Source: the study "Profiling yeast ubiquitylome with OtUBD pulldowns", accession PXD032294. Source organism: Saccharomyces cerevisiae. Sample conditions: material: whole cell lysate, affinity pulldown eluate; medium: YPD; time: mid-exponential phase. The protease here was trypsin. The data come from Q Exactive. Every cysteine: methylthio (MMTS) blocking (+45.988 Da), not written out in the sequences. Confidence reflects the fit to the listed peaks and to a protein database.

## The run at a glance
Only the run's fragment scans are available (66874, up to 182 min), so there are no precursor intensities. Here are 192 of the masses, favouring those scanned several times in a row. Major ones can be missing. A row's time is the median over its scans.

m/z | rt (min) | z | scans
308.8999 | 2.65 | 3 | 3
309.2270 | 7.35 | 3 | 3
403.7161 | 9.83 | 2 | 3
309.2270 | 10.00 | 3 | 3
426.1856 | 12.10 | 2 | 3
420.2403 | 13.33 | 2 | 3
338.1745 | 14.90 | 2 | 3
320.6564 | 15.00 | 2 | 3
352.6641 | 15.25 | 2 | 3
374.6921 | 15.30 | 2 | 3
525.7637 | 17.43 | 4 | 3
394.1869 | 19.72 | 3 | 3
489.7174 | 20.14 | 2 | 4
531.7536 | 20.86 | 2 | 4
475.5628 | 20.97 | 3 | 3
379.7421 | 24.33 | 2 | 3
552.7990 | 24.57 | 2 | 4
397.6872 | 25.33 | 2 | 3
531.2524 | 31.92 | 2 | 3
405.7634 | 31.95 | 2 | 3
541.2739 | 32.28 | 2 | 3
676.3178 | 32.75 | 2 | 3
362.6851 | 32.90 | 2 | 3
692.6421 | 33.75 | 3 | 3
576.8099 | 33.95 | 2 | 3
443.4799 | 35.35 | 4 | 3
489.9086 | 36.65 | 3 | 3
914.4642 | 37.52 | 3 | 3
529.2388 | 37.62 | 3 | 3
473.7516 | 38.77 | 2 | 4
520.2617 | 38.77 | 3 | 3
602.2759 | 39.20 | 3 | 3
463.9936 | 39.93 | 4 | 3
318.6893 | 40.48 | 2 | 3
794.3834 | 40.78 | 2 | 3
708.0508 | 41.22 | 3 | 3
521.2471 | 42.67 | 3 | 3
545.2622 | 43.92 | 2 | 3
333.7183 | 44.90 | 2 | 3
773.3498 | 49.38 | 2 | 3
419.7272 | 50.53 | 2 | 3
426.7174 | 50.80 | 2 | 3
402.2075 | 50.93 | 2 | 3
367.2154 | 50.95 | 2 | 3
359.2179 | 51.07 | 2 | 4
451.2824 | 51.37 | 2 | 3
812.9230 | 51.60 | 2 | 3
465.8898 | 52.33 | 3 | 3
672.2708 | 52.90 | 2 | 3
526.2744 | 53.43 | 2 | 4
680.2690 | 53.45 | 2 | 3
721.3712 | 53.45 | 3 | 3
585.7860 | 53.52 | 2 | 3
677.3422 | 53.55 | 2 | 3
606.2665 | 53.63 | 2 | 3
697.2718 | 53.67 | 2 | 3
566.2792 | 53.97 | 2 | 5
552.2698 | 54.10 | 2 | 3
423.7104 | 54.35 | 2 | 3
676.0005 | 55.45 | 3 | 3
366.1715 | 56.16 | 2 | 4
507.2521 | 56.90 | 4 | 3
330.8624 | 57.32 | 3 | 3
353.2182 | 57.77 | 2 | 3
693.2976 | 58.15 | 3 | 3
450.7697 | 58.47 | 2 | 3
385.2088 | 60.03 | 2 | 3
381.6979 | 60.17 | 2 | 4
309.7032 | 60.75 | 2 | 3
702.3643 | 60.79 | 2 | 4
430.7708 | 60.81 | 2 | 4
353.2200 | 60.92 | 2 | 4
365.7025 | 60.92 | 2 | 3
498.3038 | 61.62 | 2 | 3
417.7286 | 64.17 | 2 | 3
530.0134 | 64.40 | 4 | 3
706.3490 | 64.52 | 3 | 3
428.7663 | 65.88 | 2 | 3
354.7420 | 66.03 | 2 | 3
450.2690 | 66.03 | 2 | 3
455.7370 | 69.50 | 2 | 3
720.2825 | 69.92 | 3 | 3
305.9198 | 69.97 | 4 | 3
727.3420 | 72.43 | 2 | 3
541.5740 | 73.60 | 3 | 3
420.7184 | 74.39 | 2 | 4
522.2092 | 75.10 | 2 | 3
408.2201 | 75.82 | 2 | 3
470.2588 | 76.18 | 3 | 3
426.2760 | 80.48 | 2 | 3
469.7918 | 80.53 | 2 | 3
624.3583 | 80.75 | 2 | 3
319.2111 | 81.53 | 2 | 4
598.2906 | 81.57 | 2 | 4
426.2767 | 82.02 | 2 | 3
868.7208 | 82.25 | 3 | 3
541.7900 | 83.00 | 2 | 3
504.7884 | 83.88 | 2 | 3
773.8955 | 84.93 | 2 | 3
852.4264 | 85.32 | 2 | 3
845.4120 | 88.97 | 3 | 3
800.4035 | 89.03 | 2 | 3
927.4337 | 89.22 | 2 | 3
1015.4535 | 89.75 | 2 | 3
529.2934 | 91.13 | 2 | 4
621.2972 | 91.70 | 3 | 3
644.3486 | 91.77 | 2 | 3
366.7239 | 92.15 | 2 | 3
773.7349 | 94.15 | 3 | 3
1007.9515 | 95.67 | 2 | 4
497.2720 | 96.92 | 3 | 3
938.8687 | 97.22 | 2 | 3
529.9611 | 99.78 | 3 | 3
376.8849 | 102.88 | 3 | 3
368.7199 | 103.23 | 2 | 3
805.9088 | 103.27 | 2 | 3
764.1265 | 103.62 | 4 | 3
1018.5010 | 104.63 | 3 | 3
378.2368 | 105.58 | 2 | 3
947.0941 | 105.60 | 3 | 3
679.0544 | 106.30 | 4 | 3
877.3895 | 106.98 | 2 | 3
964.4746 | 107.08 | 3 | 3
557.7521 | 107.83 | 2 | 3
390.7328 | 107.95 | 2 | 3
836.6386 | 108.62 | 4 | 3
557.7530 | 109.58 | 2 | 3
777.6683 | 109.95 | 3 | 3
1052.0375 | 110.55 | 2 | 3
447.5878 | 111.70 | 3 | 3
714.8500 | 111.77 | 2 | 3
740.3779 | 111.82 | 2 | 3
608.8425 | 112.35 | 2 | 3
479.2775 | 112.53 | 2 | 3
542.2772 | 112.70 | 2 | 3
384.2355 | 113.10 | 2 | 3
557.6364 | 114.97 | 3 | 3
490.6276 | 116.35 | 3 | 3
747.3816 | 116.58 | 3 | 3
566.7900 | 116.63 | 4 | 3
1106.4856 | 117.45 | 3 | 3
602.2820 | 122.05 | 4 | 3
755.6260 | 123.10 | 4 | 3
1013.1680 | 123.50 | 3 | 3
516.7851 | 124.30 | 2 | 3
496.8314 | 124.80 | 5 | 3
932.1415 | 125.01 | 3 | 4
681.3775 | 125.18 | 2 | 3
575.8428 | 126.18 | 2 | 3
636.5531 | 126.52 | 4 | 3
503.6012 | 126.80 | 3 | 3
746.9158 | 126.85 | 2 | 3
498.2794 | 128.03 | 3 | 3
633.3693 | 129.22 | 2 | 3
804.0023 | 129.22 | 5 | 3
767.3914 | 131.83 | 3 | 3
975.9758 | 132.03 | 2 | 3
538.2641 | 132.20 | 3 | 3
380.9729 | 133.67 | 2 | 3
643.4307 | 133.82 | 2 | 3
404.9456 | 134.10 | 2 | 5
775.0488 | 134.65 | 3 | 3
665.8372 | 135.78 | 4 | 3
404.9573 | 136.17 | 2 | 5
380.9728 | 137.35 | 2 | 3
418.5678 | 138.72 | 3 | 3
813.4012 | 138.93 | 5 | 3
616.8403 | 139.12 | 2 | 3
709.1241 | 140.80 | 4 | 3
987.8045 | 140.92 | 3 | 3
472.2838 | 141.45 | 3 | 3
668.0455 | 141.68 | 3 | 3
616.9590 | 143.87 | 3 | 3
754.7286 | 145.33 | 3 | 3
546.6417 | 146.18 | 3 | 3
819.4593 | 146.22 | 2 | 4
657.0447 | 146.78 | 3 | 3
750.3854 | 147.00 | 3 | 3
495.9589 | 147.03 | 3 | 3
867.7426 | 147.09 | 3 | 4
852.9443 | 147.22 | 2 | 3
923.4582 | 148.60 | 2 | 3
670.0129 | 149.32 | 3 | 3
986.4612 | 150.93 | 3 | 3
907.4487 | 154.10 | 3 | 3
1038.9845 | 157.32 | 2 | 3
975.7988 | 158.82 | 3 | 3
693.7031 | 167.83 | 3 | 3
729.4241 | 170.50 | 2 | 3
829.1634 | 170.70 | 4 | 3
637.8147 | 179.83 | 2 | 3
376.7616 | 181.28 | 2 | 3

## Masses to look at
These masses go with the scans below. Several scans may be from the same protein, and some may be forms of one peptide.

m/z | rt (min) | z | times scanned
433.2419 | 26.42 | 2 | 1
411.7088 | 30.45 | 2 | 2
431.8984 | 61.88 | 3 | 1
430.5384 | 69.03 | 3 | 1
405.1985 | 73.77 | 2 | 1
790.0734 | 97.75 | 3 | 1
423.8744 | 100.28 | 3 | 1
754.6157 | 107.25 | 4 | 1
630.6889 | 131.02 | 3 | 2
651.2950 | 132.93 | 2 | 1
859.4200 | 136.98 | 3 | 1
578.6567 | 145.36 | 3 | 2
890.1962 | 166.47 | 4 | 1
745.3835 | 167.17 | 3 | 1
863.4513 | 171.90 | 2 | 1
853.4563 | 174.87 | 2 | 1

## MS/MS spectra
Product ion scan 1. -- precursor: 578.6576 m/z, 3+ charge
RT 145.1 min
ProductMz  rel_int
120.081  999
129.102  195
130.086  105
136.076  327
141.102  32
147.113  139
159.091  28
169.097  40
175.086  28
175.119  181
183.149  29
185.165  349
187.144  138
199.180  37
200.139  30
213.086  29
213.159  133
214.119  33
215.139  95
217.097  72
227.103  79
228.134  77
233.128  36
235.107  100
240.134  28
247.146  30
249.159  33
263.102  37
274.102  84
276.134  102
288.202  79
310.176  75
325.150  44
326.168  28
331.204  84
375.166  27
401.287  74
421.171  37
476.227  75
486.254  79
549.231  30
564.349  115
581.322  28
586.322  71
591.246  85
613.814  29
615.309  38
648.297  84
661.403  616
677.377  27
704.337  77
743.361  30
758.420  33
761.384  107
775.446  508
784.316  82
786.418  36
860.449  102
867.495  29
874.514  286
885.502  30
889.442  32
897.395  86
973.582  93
Annotation: 175.119: y1 +R, 288.202: y2 +L, 401.287: y3 +L, 564.349: y4 +Y, 661.403: y5 +P, 331.204: y5^2+, 775.446: y6 +N, 874.514: y7 +V, 973.582: y8 +V, 213.159: b2 +VL, 486.254: b5 +SGE, 761.384: b7 +FQ, 860.449: b8 +V, 758.420: y6-NH3, 615.309: b6-H2O, 185.165: a2, 200.139: int QV-CO, 214.119: int VN, 228.134: int QV, 274.102: int SGE, 276.134: int FQ, 375.166: int NPY, 421.171: int SGEF, 120.081: immonium F, 136.076: immonium Y
Possible identities:
  VLSGEFQVVNPYLLR (almost certain, 99%)
From: Ribonucleoside-diphosphate reductase large chain 1 (RNR1, P21524) (or a close relative)

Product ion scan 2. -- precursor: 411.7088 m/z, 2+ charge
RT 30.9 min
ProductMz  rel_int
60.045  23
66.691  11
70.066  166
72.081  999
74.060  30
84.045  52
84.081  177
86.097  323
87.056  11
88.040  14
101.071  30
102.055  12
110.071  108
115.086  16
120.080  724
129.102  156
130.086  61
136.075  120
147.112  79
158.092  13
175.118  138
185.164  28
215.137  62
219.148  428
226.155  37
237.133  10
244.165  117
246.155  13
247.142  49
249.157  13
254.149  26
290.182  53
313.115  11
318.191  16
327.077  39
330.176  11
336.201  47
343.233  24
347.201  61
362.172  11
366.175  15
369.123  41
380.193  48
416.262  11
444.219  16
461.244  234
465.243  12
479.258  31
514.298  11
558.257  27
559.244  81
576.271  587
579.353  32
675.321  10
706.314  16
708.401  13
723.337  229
Annotation: 175.118: y1 +R, 246.155: y2 +A, 347.201: y3 +T, 461.244: y4 +N, 576.271: y5 +N[+0.9840], 723.337: y6 +F, 247.142: b2 +VF, 362.172: b3 +N[+0.9840], 158.092: y1-NH3, 330.176: y3-NH3, 444.219: y4-NH3, 558.257: y5-H2O, 706.314: y6-NH3, 559.244: b5-H2O, 219.148: a2, 72.081: immonium V, 74.060: immonium T, 87.056: immonium N, 120.080: immonium F
Possible identities:
  VFN[+0.9840]NTAR (almost certain, 98%)
From: Ribonucleoside-diphosphate reductase large chain 1 (RNR1, P21524) (or a close relative)

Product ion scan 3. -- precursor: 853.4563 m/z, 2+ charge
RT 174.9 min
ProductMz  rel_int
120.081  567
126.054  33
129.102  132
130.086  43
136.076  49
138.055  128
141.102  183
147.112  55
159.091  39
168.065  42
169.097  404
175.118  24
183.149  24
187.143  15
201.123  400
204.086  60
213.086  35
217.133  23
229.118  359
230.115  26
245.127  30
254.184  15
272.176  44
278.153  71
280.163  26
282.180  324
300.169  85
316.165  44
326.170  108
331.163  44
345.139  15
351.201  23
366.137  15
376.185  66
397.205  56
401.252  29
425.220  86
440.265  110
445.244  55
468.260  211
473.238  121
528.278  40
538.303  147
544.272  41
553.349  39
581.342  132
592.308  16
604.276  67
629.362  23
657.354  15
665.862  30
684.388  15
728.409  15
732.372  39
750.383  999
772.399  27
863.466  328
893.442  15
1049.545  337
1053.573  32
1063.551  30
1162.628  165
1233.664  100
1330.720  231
Annotation: 147.112: y1 +K, 278.153: y2 +M, 425.220: y3 +F, 538.303: y4 +L, 750.383: y6 +PD, 863.466: y7 +I, 1049.545: y8 +W, 1162.628: y9 +L, 1233.664: y10 +A, 1330.720: y11 +P, 665.862: y11^2+, 229.118: b2 +DL, 376.185: b3 +F, 473.238: b4 +P, 544.272: b5 +A, 657.354: b6 +L, 1053.573: b9 +WIP, 129.102: y1-H2O, 130.086: y1-NH3, 732.372: y6-H2O, 201.123: a2, 445.244: a4, 629.362: a6, 141.102: int PA-CO, 169.097: int PA, 213.086: int PD, 217.133: int FP-CO, 245.127: int FP, 272.176: int LW-CO, 282.180: int PAL, 300.169: int LW, 316.165: int FPA, 326.170: int IPD, 468.260: int PALW, 581.342: int PALWI, 604.276: int PDLFM, 120.081: immonium F, 159.091: immonium W
Possible identities:
  DLFPALWIPDLFMK (almost certain, 99%)
From: Ribonucleoside-diphosphate reductase large chain 1 (RNR1, P21524) (or a close relative)

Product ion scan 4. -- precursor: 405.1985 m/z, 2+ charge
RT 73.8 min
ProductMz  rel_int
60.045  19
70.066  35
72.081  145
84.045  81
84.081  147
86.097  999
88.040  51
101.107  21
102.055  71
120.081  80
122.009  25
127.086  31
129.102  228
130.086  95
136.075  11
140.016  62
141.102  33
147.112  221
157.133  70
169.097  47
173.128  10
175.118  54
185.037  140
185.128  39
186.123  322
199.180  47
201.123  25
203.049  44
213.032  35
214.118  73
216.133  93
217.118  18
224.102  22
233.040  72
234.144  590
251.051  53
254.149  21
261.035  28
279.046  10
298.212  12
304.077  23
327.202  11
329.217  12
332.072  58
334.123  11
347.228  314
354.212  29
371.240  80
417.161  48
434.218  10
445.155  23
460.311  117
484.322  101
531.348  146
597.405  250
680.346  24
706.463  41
Annotation: 147.112: y1 +K, 234.144: y2 +S, 347.228: y3 +I, 460.311: y4 +L, 531.348: y5 +A, 680.346: y6 +C, 279.046: b2 +EC, 129.102: y1-H2O, 130.086: y1-NH3, 216.133: y2-H2O, 217.118: y2-NH3, 329.217: y3-H2O, 261.035: b2-H2O, 332.072: b3-H2O, 445.155: b4-H2O, 102.055: a1, 251.051: a2, 157.133: int AL-CO, 173.128: int IS-CO, 185.128: int AL, 201.123: int IS, 298.212: int ALI, 334.123: int CAL, 60.045: immonium S, 84.045: immonium E-H2O, 84.081: immonium K-NH3, 86.097: immonium L/I, 101.107: immonium K
Possible identities:
  ECALISK (almost certain, 99%)
From: Ribonucleoside-diphosphate reductase large chain 1 (RNR1, P21524)
Likely also present: NVILPVR, 2+, precursor 405.76. Ions: 175.118: y1, 214.118: b2, 327.202: b3, 371.240: y3, 484.322: y4, 597.405: y5

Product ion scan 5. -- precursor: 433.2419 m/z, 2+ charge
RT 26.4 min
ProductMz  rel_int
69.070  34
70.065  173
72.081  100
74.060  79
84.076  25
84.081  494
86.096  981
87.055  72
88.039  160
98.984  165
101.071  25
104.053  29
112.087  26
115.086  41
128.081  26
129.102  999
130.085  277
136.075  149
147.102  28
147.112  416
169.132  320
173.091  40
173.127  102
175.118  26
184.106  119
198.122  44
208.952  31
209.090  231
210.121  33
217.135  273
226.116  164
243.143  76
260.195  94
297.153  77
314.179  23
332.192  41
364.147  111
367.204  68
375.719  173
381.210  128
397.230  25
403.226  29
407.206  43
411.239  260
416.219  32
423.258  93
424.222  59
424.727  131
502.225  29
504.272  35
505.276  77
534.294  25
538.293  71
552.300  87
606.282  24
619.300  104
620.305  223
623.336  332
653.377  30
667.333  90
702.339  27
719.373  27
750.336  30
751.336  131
Annotation: 147.112: y1 +K, 260.195: y2 +L, 423.258: y3 +Y, 552.300: y4 +E, 623.336: y5 +A, 243.143: b2 +NK, 314.179: b3 +A, 606.282: b5 +EY, 719.373: b6 +L, 129.102: y1-H2O, 130.085: y1-NH3, 534.294: y4-H2O, 226.116: b2-NH3, 297.153: b3-NH3, 702.339: b6-NH3, 87.055: a1, 424.727: parent-NH3^2+, 364.147: int AEY, 84.081: immonium K-NH3, 86.096: immonium L/I, 136.075: immonium Y
Possible identities:
  NKAEYLK (almost certain, 99%)
From: DNA-directed RNA polymerases I and III subunit RPAC1 (RPC40, P07703)
Likely also present: IMDTAGQK, 2+, precursor 432.22. Ions: 332.192: y3, 403.226: y4, 504.272: y5, 619.300: y6, 750.336: y7

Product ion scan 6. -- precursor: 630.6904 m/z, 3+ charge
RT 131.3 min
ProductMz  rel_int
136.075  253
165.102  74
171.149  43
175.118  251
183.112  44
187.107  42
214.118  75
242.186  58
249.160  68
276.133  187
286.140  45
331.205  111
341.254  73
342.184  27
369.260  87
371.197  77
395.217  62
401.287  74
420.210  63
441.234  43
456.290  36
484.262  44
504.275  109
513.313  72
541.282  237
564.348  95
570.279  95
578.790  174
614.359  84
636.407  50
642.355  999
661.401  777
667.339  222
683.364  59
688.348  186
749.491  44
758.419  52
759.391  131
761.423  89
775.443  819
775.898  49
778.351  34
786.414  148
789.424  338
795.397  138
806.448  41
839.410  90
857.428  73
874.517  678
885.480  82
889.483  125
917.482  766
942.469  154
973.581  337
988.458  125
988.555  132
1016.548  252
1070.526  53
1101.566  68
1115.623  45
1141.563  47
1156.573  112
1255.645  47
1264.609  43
Compared with scan 1, this peptide measures about 156.10 Da heavier. The peaks in common include scan 1's y1, y3, y4, y5, y5^2+, y6, y7 and y8. Shifted by that mass: scan 1's b2 to 369.260 (b3 here), b5 to 642.355 (b6 here), b7 to 917.482 (b8 here), b8 to 1016.548 (b9 here).
Annotation: 175.118: y1 +R, 401.287: y3 +LL, 564.348: y4 +Y, 661.401: y5 +P, 331.205: y5^2+, 775.443: y6 +N, 874.517: y7 +V, 973.581: y8 +V, 369.260: b3 +RVL, 456.290: b4 +S, 513.313: b5 +G, 642.355: b6 +E, 789.424: b7 +F, 395.217: b7^2+, 917.482: b8 +Q, 1016.548: b9 +V, 1115.623: b10 +V, 758.419: y6-NH3, 614.359: a6, 761.423: a7, 889.483: a8, 988.555: a9, 214.118: int VN, 276.133: int FQ, 136.075: immonium Y
Possible identities:
  RVLSGEFQVVNPYLLR (almost certain, 99%)
From: Ribonucleoside-diphosphate reductase large chain 1 (RNR1, P21524) (or a close relative)

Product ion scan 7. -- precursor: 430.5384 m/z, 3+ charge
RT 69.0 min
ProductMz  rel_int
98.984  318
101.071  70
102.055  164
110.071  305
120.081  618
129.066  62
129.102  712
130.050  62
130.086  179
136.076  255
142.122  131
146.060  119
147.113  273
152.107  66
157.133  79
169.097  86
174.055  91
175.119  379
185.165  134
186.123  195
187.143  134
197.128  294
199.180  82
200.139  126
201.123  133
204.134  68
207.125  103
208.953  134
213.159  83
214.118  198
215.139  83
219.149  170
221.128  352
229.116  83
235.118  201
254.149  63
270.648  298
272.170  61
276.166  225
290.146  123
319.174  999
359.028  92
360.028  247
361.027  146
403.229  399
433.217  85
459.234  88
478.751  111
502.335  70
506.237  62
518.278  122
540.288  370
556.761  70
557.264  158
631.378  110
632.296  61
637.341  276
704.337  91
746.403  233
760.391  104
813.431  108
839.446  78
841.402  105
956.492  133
Annotation: 147.113: y1 +K, 169.097: y2^2+ +W[+3.9949], 557.264: y4 +YG, 704.337: y5 +F, 841.402: y6 +H, 215.139: b2 +LT, 129.102: y1-H2O, 130.086: y1-NH3, 319.174: y2-H2O, 197.128: b2-H2O, 187.143: a2, 110.071: immonium H, 120.081: immonium F, 136.076: immonium Y
Possible identities:
  LTSM[+15.9949]HFYGW[+3.9949]K (about even, 50%)
  ITSM[+15.9949]HFYGW[+3.9949]K (less likely, 25%)
From: Ribonucleoside-diphosphate reductase large chain 1 (RNR1, P21524) (or a close relative), if the peptide is right

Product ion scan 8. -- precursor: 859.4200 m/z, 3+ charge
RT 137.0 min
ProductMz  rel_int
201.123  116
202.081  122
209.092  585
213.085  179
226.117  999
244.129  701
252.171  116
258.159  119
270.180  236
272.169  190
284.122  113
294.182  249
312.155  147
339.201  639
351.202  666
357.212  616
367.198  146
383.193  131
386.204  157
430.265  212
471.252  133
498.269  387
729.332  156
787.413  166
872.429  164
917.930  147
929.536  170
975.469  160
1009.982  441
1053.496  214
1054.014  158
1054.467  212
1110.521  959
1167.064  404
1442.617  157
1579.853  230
Annotation: 294.182: y2 +FK, 351.202: y3 +G, 498.269: y4 +F, 917.930: y14^2+, 1009.982: y16^2+ +AI, 1053.496: y17^2+ +S, 1110.521: y18^2+ +N, 1167.064: y19^2+ +L, 244.129: b2 +DK, 357.212: b3 +L, 471.252: b4 +N, 226.117: b2-H2O, 339.201: b3-H2O, 202.081: int NS, 386.204: int LNSA
Possible identities:
  DKLNSAIVYDRDFQYSYFGFK (highly likely, 90%)
From: Ribonucleoside-diphosphate reductase large chain 1 (RNR1, P21524)

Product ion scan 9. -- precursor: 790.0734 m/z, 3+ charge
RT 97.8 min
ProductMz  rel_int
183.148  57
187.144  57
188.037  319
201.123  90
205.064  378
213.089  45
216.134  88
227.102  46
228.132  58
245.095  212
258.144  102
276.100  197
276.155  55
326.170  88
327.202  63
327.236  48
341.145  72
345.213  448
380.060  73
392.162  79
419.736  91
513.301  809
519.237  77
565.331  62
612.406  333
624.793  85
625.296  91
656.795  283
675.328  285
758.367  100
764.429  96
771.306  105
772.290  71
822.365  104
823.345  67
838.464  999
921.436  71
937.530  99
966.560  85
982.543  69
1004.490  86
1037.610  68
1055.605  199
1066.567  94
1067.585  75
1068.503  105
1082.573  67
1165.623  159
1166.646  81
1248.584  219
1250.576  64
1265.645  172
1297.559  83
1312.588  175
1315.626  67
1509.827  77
Annotation: 345.213: y3 +PTK, 513.301: y5 +PA, 838.464: y8 +PEV, 419.736: y8^2+, 937.530: y9 +V, 1066.567: y10 +E, 1509.827: y14, 982.543: y18^2+, 1082.573: y20^2+ +AE, 205.064: b2 +GM[+15.9949], 276.100: b3 +A, 327.202: y3-H2O, 341.145: b4-CH4SO, 216.134: int SK, 227.102: int PE, 228.132: int LN, 326.170: int EVP
Possible identities:
  GM[+15.9949]AELNVQESKVEVPEVPAPTK (highly likely, 90%)
From: Ribonucleoside-diphosphate reductase large chain 1 (RNR1, P21524)

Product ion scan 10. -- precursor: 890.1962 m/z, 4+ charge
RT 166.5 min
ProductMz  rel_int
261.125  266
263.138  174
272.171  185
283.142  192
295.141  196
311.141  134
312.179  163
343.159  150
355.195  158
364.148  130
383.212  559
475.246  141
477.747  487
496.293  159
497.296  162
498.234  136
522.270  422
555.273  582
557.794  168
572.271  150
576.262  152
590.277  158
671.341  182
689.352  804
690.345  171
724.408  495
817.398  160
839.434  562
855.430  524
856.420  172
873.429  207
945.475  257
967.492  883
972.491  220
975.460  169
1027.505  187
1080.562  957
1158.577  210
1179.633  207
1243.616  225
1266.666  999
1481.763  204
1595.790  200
Annotation: 312.179: y2 +HR, 383.212: y3 +A, 496.293: y4 +L, 724.408: y6 +EV, 839.434: y7 +D, 967.492: y8 +Q, 1080.562: y9 +I, 1179.633: y10 +V, 1266.666: y11 +S, 1481.763: y13 +NT, 1595.790: y14 +N, 945.475: y16^2+ +FF, 261.125: b2 +IM[+15.9949], 590.277: b5 +ISE, 689.352: b6 +V, 873.429: b8 +PS, 972.491: b9 +V, 1243.616: b12 +AAE, 475.246: y8-H2O^2+, 572.271: b5-H2O, 671.341: b6-H2O, 855.430: b8-H2O, 263.138: int YV, 295.141: int FF, 355.195: int PSVA, 364.148: int AEY, 555.273: int PSVAAE
Possible identities:
  IM[+15.9949]ISEVPSVAAEYVYFFNNTSVIQDEVLAHR (almost certain, 99%)
From: DNA-directed RNA polymerases I and III subunit RPAC1 (RPC40, P07703)

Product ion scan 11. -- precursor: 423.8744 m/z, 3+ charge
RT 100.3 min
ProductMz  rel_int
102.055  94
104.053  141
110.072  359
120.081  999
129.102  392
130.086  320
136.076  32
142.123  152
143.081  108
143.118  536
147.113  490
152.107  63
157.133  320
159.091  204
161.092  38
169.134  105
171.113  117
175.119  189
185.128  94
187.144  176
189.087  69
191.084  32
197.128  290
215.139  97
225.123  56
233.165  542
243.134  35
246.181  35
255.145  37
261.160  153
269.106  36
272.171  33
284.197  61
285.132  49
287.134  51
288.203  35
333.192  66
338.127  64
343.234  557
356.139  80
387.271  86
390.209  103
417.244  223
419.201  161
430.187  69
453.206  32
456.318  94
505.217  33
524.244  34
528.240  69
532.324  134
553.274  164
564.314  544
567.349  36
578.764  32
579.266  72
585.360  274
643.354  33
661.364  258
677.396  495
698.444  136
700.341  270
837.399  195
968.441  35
Annotation: 147.113: y1 +K, 333.192: y2 +W, 390.209: y3 +G, 553.274: y4 +Y, 700.341: y5 +F, 837.399: y6 +H, 419.201: y6^2+, 968.441: y7 +M, 528.240: y8^2+ +S, 578.764: y9^2+ +T, 215.139: b2 +LT, 129.102: y1-H2O, 130.086: y1-NH3, 197.128: b2-H2O, 187.144: a2, 338.127: int SMH-H2O, 356.139: int SMH, 505.217: int HFYG, 104.053: immonium M, 110.072: immonium H, 120.081: immonium F, 136.076: immonium Y, 159.091: immonium W
Possible identities:
  LTSMHFYGWK (about even, 50%)
  ITSMHFYGWK (about even, 50%)
From: Ribonucleoside-diphosphate reductase large chain 1 (RNR1, P21524) (or a close relative)

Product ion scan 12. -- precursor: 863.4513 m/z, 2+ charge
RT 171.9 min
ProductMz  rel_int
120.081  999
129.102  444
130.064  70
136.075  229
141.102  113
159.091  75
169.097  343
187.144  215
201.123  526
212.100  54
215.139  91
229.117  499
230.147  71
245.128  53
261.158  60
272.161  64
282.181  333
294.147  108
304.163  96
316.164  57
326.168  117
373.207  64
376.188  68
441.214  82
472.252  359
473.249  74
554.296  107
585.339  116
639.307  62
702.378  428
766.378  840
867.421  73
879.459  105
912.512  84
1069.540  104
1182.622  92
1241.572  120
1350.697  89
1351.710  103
Relative to scan 3, the neutral mass is about 19.99 Da heavier. Shared peaks include that scan's b2 and b3. Shifted by that mass: scan 3's y8 to 1069.540, y9 to 1182.622, y11 to 1350.697.
Annotation: 294.147: y2 +M[+15.9949]K, 441.214: y3 +F, 554.296: y4 +L, 766.378: y6 +PD, 879.459: y7 +I, 1069.540: y8 +W[+3.9949], 1182.622: y9 +L, 1350.697: y11 +PA, 229.117: b2 +DL, 376.188: b3 +F, 129.102: y1-H2O, 230.147: y2-CH4SO, 702.378: y6-CH4SO, 201.123: a2, 141.102: int PA-CO, 169.097: int PA, 245.128: int FP, 261.158: int LF, 282.181: int PAL, 304.163: int LW[+3.9949], 316.164: int FPA, 326.168: int IPD, 472.252: int PALW[+3.9949], 585.339: int PALW[+3.9949]I, 120.081: immonium F, 159.091: immonium W, 1351.710: y11 M+1
Possible identities:
  DLFPALW[+3.9949]IPDLFM[+15.9949]K (highly likely, 90%)
From: Ribonucleoside-diphosphate reductase large chain 1 (RNR1, P21524) (or a close relative)

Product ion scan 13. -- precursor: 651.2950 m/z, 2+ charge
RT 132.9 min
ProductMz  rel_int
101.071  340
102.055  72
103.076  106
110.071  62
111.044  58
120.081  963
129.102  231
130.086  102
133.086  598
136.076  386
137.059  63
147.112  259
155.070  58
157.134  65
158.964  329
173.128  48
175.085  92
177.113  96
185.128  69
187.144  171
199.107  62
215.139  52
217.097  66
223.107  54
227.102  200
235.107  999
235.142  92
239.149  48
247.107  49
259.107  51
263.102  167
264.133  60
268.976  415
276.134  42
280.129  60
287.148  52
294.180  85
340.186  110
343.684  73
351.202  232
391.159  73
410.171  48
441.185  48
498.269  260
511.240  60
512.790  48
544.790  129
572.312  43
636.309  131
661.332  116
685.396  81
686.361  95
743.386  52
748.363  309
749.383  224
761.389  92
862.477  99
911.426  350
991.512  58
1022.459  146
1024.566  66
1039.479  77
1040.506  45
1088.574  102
Compared with scan 8, this peptide measures about 1274.66 Da lighter. Recurring here: scan 8's y2, y3 and y4.
Annotation: 147.112: y1 +K, 294.180: y2 +F, 351.202: y3 +G, 498.269: y4 +F, 661.332: y5 +Y, 748.363: y6 +S, 911.426: y7 +Y, 1039.479: y8 +Q, 263.102: b2 +DF, 391.159: b3 +Q, 129.102: y1-H2O, 130.086: y1-NH3, 1022.459: y8-NH3, 511.240: y8-H2O^2+, 235.107: a2, 276.134: int FQ, 101.071: immonium Q, 120.081: immonium F, 136.076: immonium Y
Possible identities:
  DFQYSYFGFK (almost certain, 99%)
From: Ribonucleoside-diphosphate reductase large chain 1 (RNR1, P21524)

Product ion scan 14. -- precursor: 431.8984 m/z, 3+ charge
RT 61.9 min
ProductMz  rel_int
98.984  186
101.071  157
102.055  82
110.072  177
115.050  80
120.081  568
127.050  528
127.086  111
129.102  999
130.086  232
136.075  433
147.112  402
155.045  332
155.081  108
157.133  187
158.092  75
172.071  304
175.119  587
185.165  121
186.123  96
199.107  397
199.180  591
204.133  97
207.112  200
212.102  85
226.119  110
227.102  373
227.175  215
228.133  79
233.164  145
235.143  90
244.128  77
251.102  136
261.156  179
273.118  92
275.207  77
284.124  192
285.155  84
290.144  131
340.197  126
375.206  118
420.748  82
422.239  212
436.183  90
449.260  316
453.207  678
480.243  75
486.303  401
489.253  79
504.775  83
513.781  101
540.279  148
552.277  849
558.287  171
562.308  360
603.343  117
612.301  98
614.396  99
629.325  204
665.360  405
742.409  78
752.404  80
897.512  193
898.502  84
Annotation: 175.119: y1 +R, 290.144: y2 +D, 453.207: y3 +Y, 552.277: y4 +V, 665.360: y5 +I, 244.128: b2 +DK, 558.287: b5 +LNS, 629.325: b6 +A, 742.409: b7 +I, 158.092: y1-NH3, 273.118: y2-NH3, 436.183: y3-NH3, 226.119: b2-H2O, 227.102: b2-NH3, 540.279: b5-H2O, 612.301: b6-NH3, 136.075: immonium Y
Possible identities:
  DKLNSAIVYDR (almost certain, 98%)
From: Ribonucleoside-diphosphate reductase large chain 1 (RNR1, P21524)

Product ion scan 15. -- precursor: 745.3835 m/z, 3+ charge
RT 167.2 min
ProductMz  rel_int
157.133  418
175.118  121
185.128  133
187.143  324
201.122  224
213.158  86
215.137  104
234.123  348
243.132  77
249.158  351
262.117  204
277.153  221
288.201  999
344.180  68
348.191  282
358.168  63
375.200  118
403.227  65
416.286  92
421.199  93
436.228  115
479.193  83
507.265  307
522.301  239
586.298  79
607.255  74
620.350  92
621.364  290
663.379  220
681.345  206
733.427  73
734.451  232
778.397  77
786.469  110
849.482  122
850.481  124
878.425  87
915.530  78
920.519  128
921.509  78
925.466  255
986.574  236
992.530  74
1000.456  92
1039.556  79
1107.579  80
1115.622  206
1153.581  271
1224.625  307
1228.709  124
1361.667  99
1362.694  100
Annotation: 175.118: y1 +R, 288.201: y2 +I, 403.227: y3 +D, 663.379: y5 +FI, 778.397: y6 +D, 925.466: y7 +F, 1153.581: y9 +DI, 1224.625: y10 +A, 1361.667: y11 +H, 681.345: y11^2+, 185.128: b2 +AL, 348.191: b3 +Y, 878.425: y14-H2O^2+, 157.133: a2, 421.199: int PWH, 607.255: int PWHAD
Possible identities:
  ALYLEPWHADIFDFIDIR (almost certain, 99%)
From: Ribonucleoside-diphosphate reductase large chain 1 (RNR1, P21524)

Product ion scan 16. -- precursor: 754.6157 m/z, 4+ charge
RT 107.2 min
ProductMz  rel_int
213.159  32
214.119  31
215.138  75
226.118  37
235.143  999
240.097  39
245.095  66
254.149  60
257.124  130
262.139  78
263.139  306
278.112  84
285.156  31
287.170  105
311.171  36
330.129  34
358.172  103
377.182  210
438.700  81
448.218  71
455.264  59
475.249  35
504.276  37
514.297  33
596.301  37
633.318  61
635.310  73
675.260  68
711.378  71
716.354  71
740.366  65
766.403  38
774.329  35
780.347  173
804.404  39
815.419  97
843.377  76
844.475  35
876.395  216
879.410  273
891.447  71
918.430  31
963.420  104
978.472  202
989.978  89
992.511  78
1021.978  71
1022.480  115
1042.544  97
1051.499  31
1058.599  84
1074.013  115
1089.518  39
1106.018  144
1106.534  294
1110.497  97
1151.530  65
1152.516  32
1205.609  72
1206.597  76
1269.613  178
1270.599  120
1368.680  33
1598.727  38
Annotation: 262.139: y2 +DK, 504.276: y4 +NK, 633.318: y5 +E, 780.347: y6 +M[+15.9949], 879.410: y7 +V, 992.511: y8 +I, 1106.534: y9 +N, 1269.613: y10 +Y, 635.310: y10^2+, 1368.680: y11 +V, 1598.727: y13 +DD, 843.377: y14^2+ +S, 1021.978: y17^2+ +PM[+15.9949]I, 1106.018: y19^2+ +PA, 918.430: y25^3+, 263.139: b2 +YV, 377.182: b3 +N, 448.218: b4 +A, 716.354: y6-CH4SO, 815.419: y7-CH4SO, 1042.544: y9-CH4SO, 1089.518: y9-NH3, 1205.609: y10-CH4SO, 989.978: y17-CH4SO^2+, 1074.013: y19-CH4SO^2+, 235.143: a2, 213.159: int IV, 214.119: int VN, 245.095: int PM[+15.9949], 257.124: int NAA, 278.112: int YN, 285.156: int VNA, 330.129: int DDV, 358.172: int NKD, 675.260: int PM[+15.9949]ISDD, 1022.480: y17^2+ M+1
Possible identities:
  YVNAATGKPAPM[+15.9949]ISDDVYNIVM[+15.9949]ENKDK (almost certain, 99%)
From: Ribonucleoside-diphosphate reductase large chain 1 (RNR1, P21524)
Likely also present: TKGDEGTLDSFFSPSEEEASK, 3+, precursor 754.34. Ions: 287.170: b3, 876.395: y8, 963.420: y9, 1110.497: y10

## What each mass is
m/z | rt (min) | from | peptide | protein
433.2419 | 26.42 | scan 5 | NKAEYLK | RPC40
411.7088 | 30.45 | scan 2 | VFN[+0.9840]NTAR | RNR1 (or a close relative)
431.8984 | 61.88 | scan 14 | DKLNSAIVYDR | RNR1
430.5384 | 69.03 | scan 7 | LTSM[+15.9949]HFYGW[+3.9949]K (only a guess) | RNR1 (or a close relative), if the peptide is right
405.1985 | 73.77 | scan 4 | ECALISK | RNR1
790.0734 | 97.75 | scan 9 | GM[+15.9949]AELNVQESKVEVPEVPAPTK | RNR1
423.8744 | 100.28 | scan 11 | LTSMHFYGWK (I or L uncertain) | RNR1 (or a close relative)
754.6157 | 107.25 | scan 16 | YVNAATGKPAPM[+15.9949]ISDDVYNIVM[+15.9949]ENKDK | RNR1
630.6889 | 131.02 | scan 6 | RVLSGEFQVVNPYLLR | RNR1 (or a close relative)
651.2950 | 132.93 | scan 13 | DFQYSYFGFK | RNR1
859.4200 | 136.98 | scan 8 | DKLNSAIVYDRDFQYSYFGFK | RNR1
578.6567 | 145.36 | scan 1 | VLSGEFQVVNPYLLR | RNR1 (or a close relative)
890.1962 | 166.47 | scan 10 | IM[+15.9949]ISEVPSVAAEYVYFFNNTSVIQDEVLAHR | RPC40
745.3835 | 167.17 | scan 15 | ALYLEPWHADIFDFIDIR | RNR1
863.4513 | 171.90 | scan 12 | DLFPALW[+3.9949]IPDLFM[+15.9949]K | RNR1 (or a close relative)
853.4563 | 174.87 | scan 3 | DLFPALWIPDLFMK | RNR1 (or a close relative)

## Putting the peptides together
- Scans 1, 2, 3, 4, 6, 8, 9, 11, 12, 13, 14, 15 and 16: 12 peptides of Ribonucleoside-diphosphate reductase large chain 1 (RNR1, P21524). These scans cover residues 104-149, 237-243, 278-284, 298-315, 327-340, 632-647, 724-733 and 828-849 of its 888 residues. 5 of the peptides could also come from a close relative. Scan 7 may belong here too.
- Scans 5 and 10: 2 peptides of DNA-directed RNA polymerases I and III subunit RPAC1 (RPC40, P07703). These scans cover residues 70-100 and 323-329 of its 335 residues.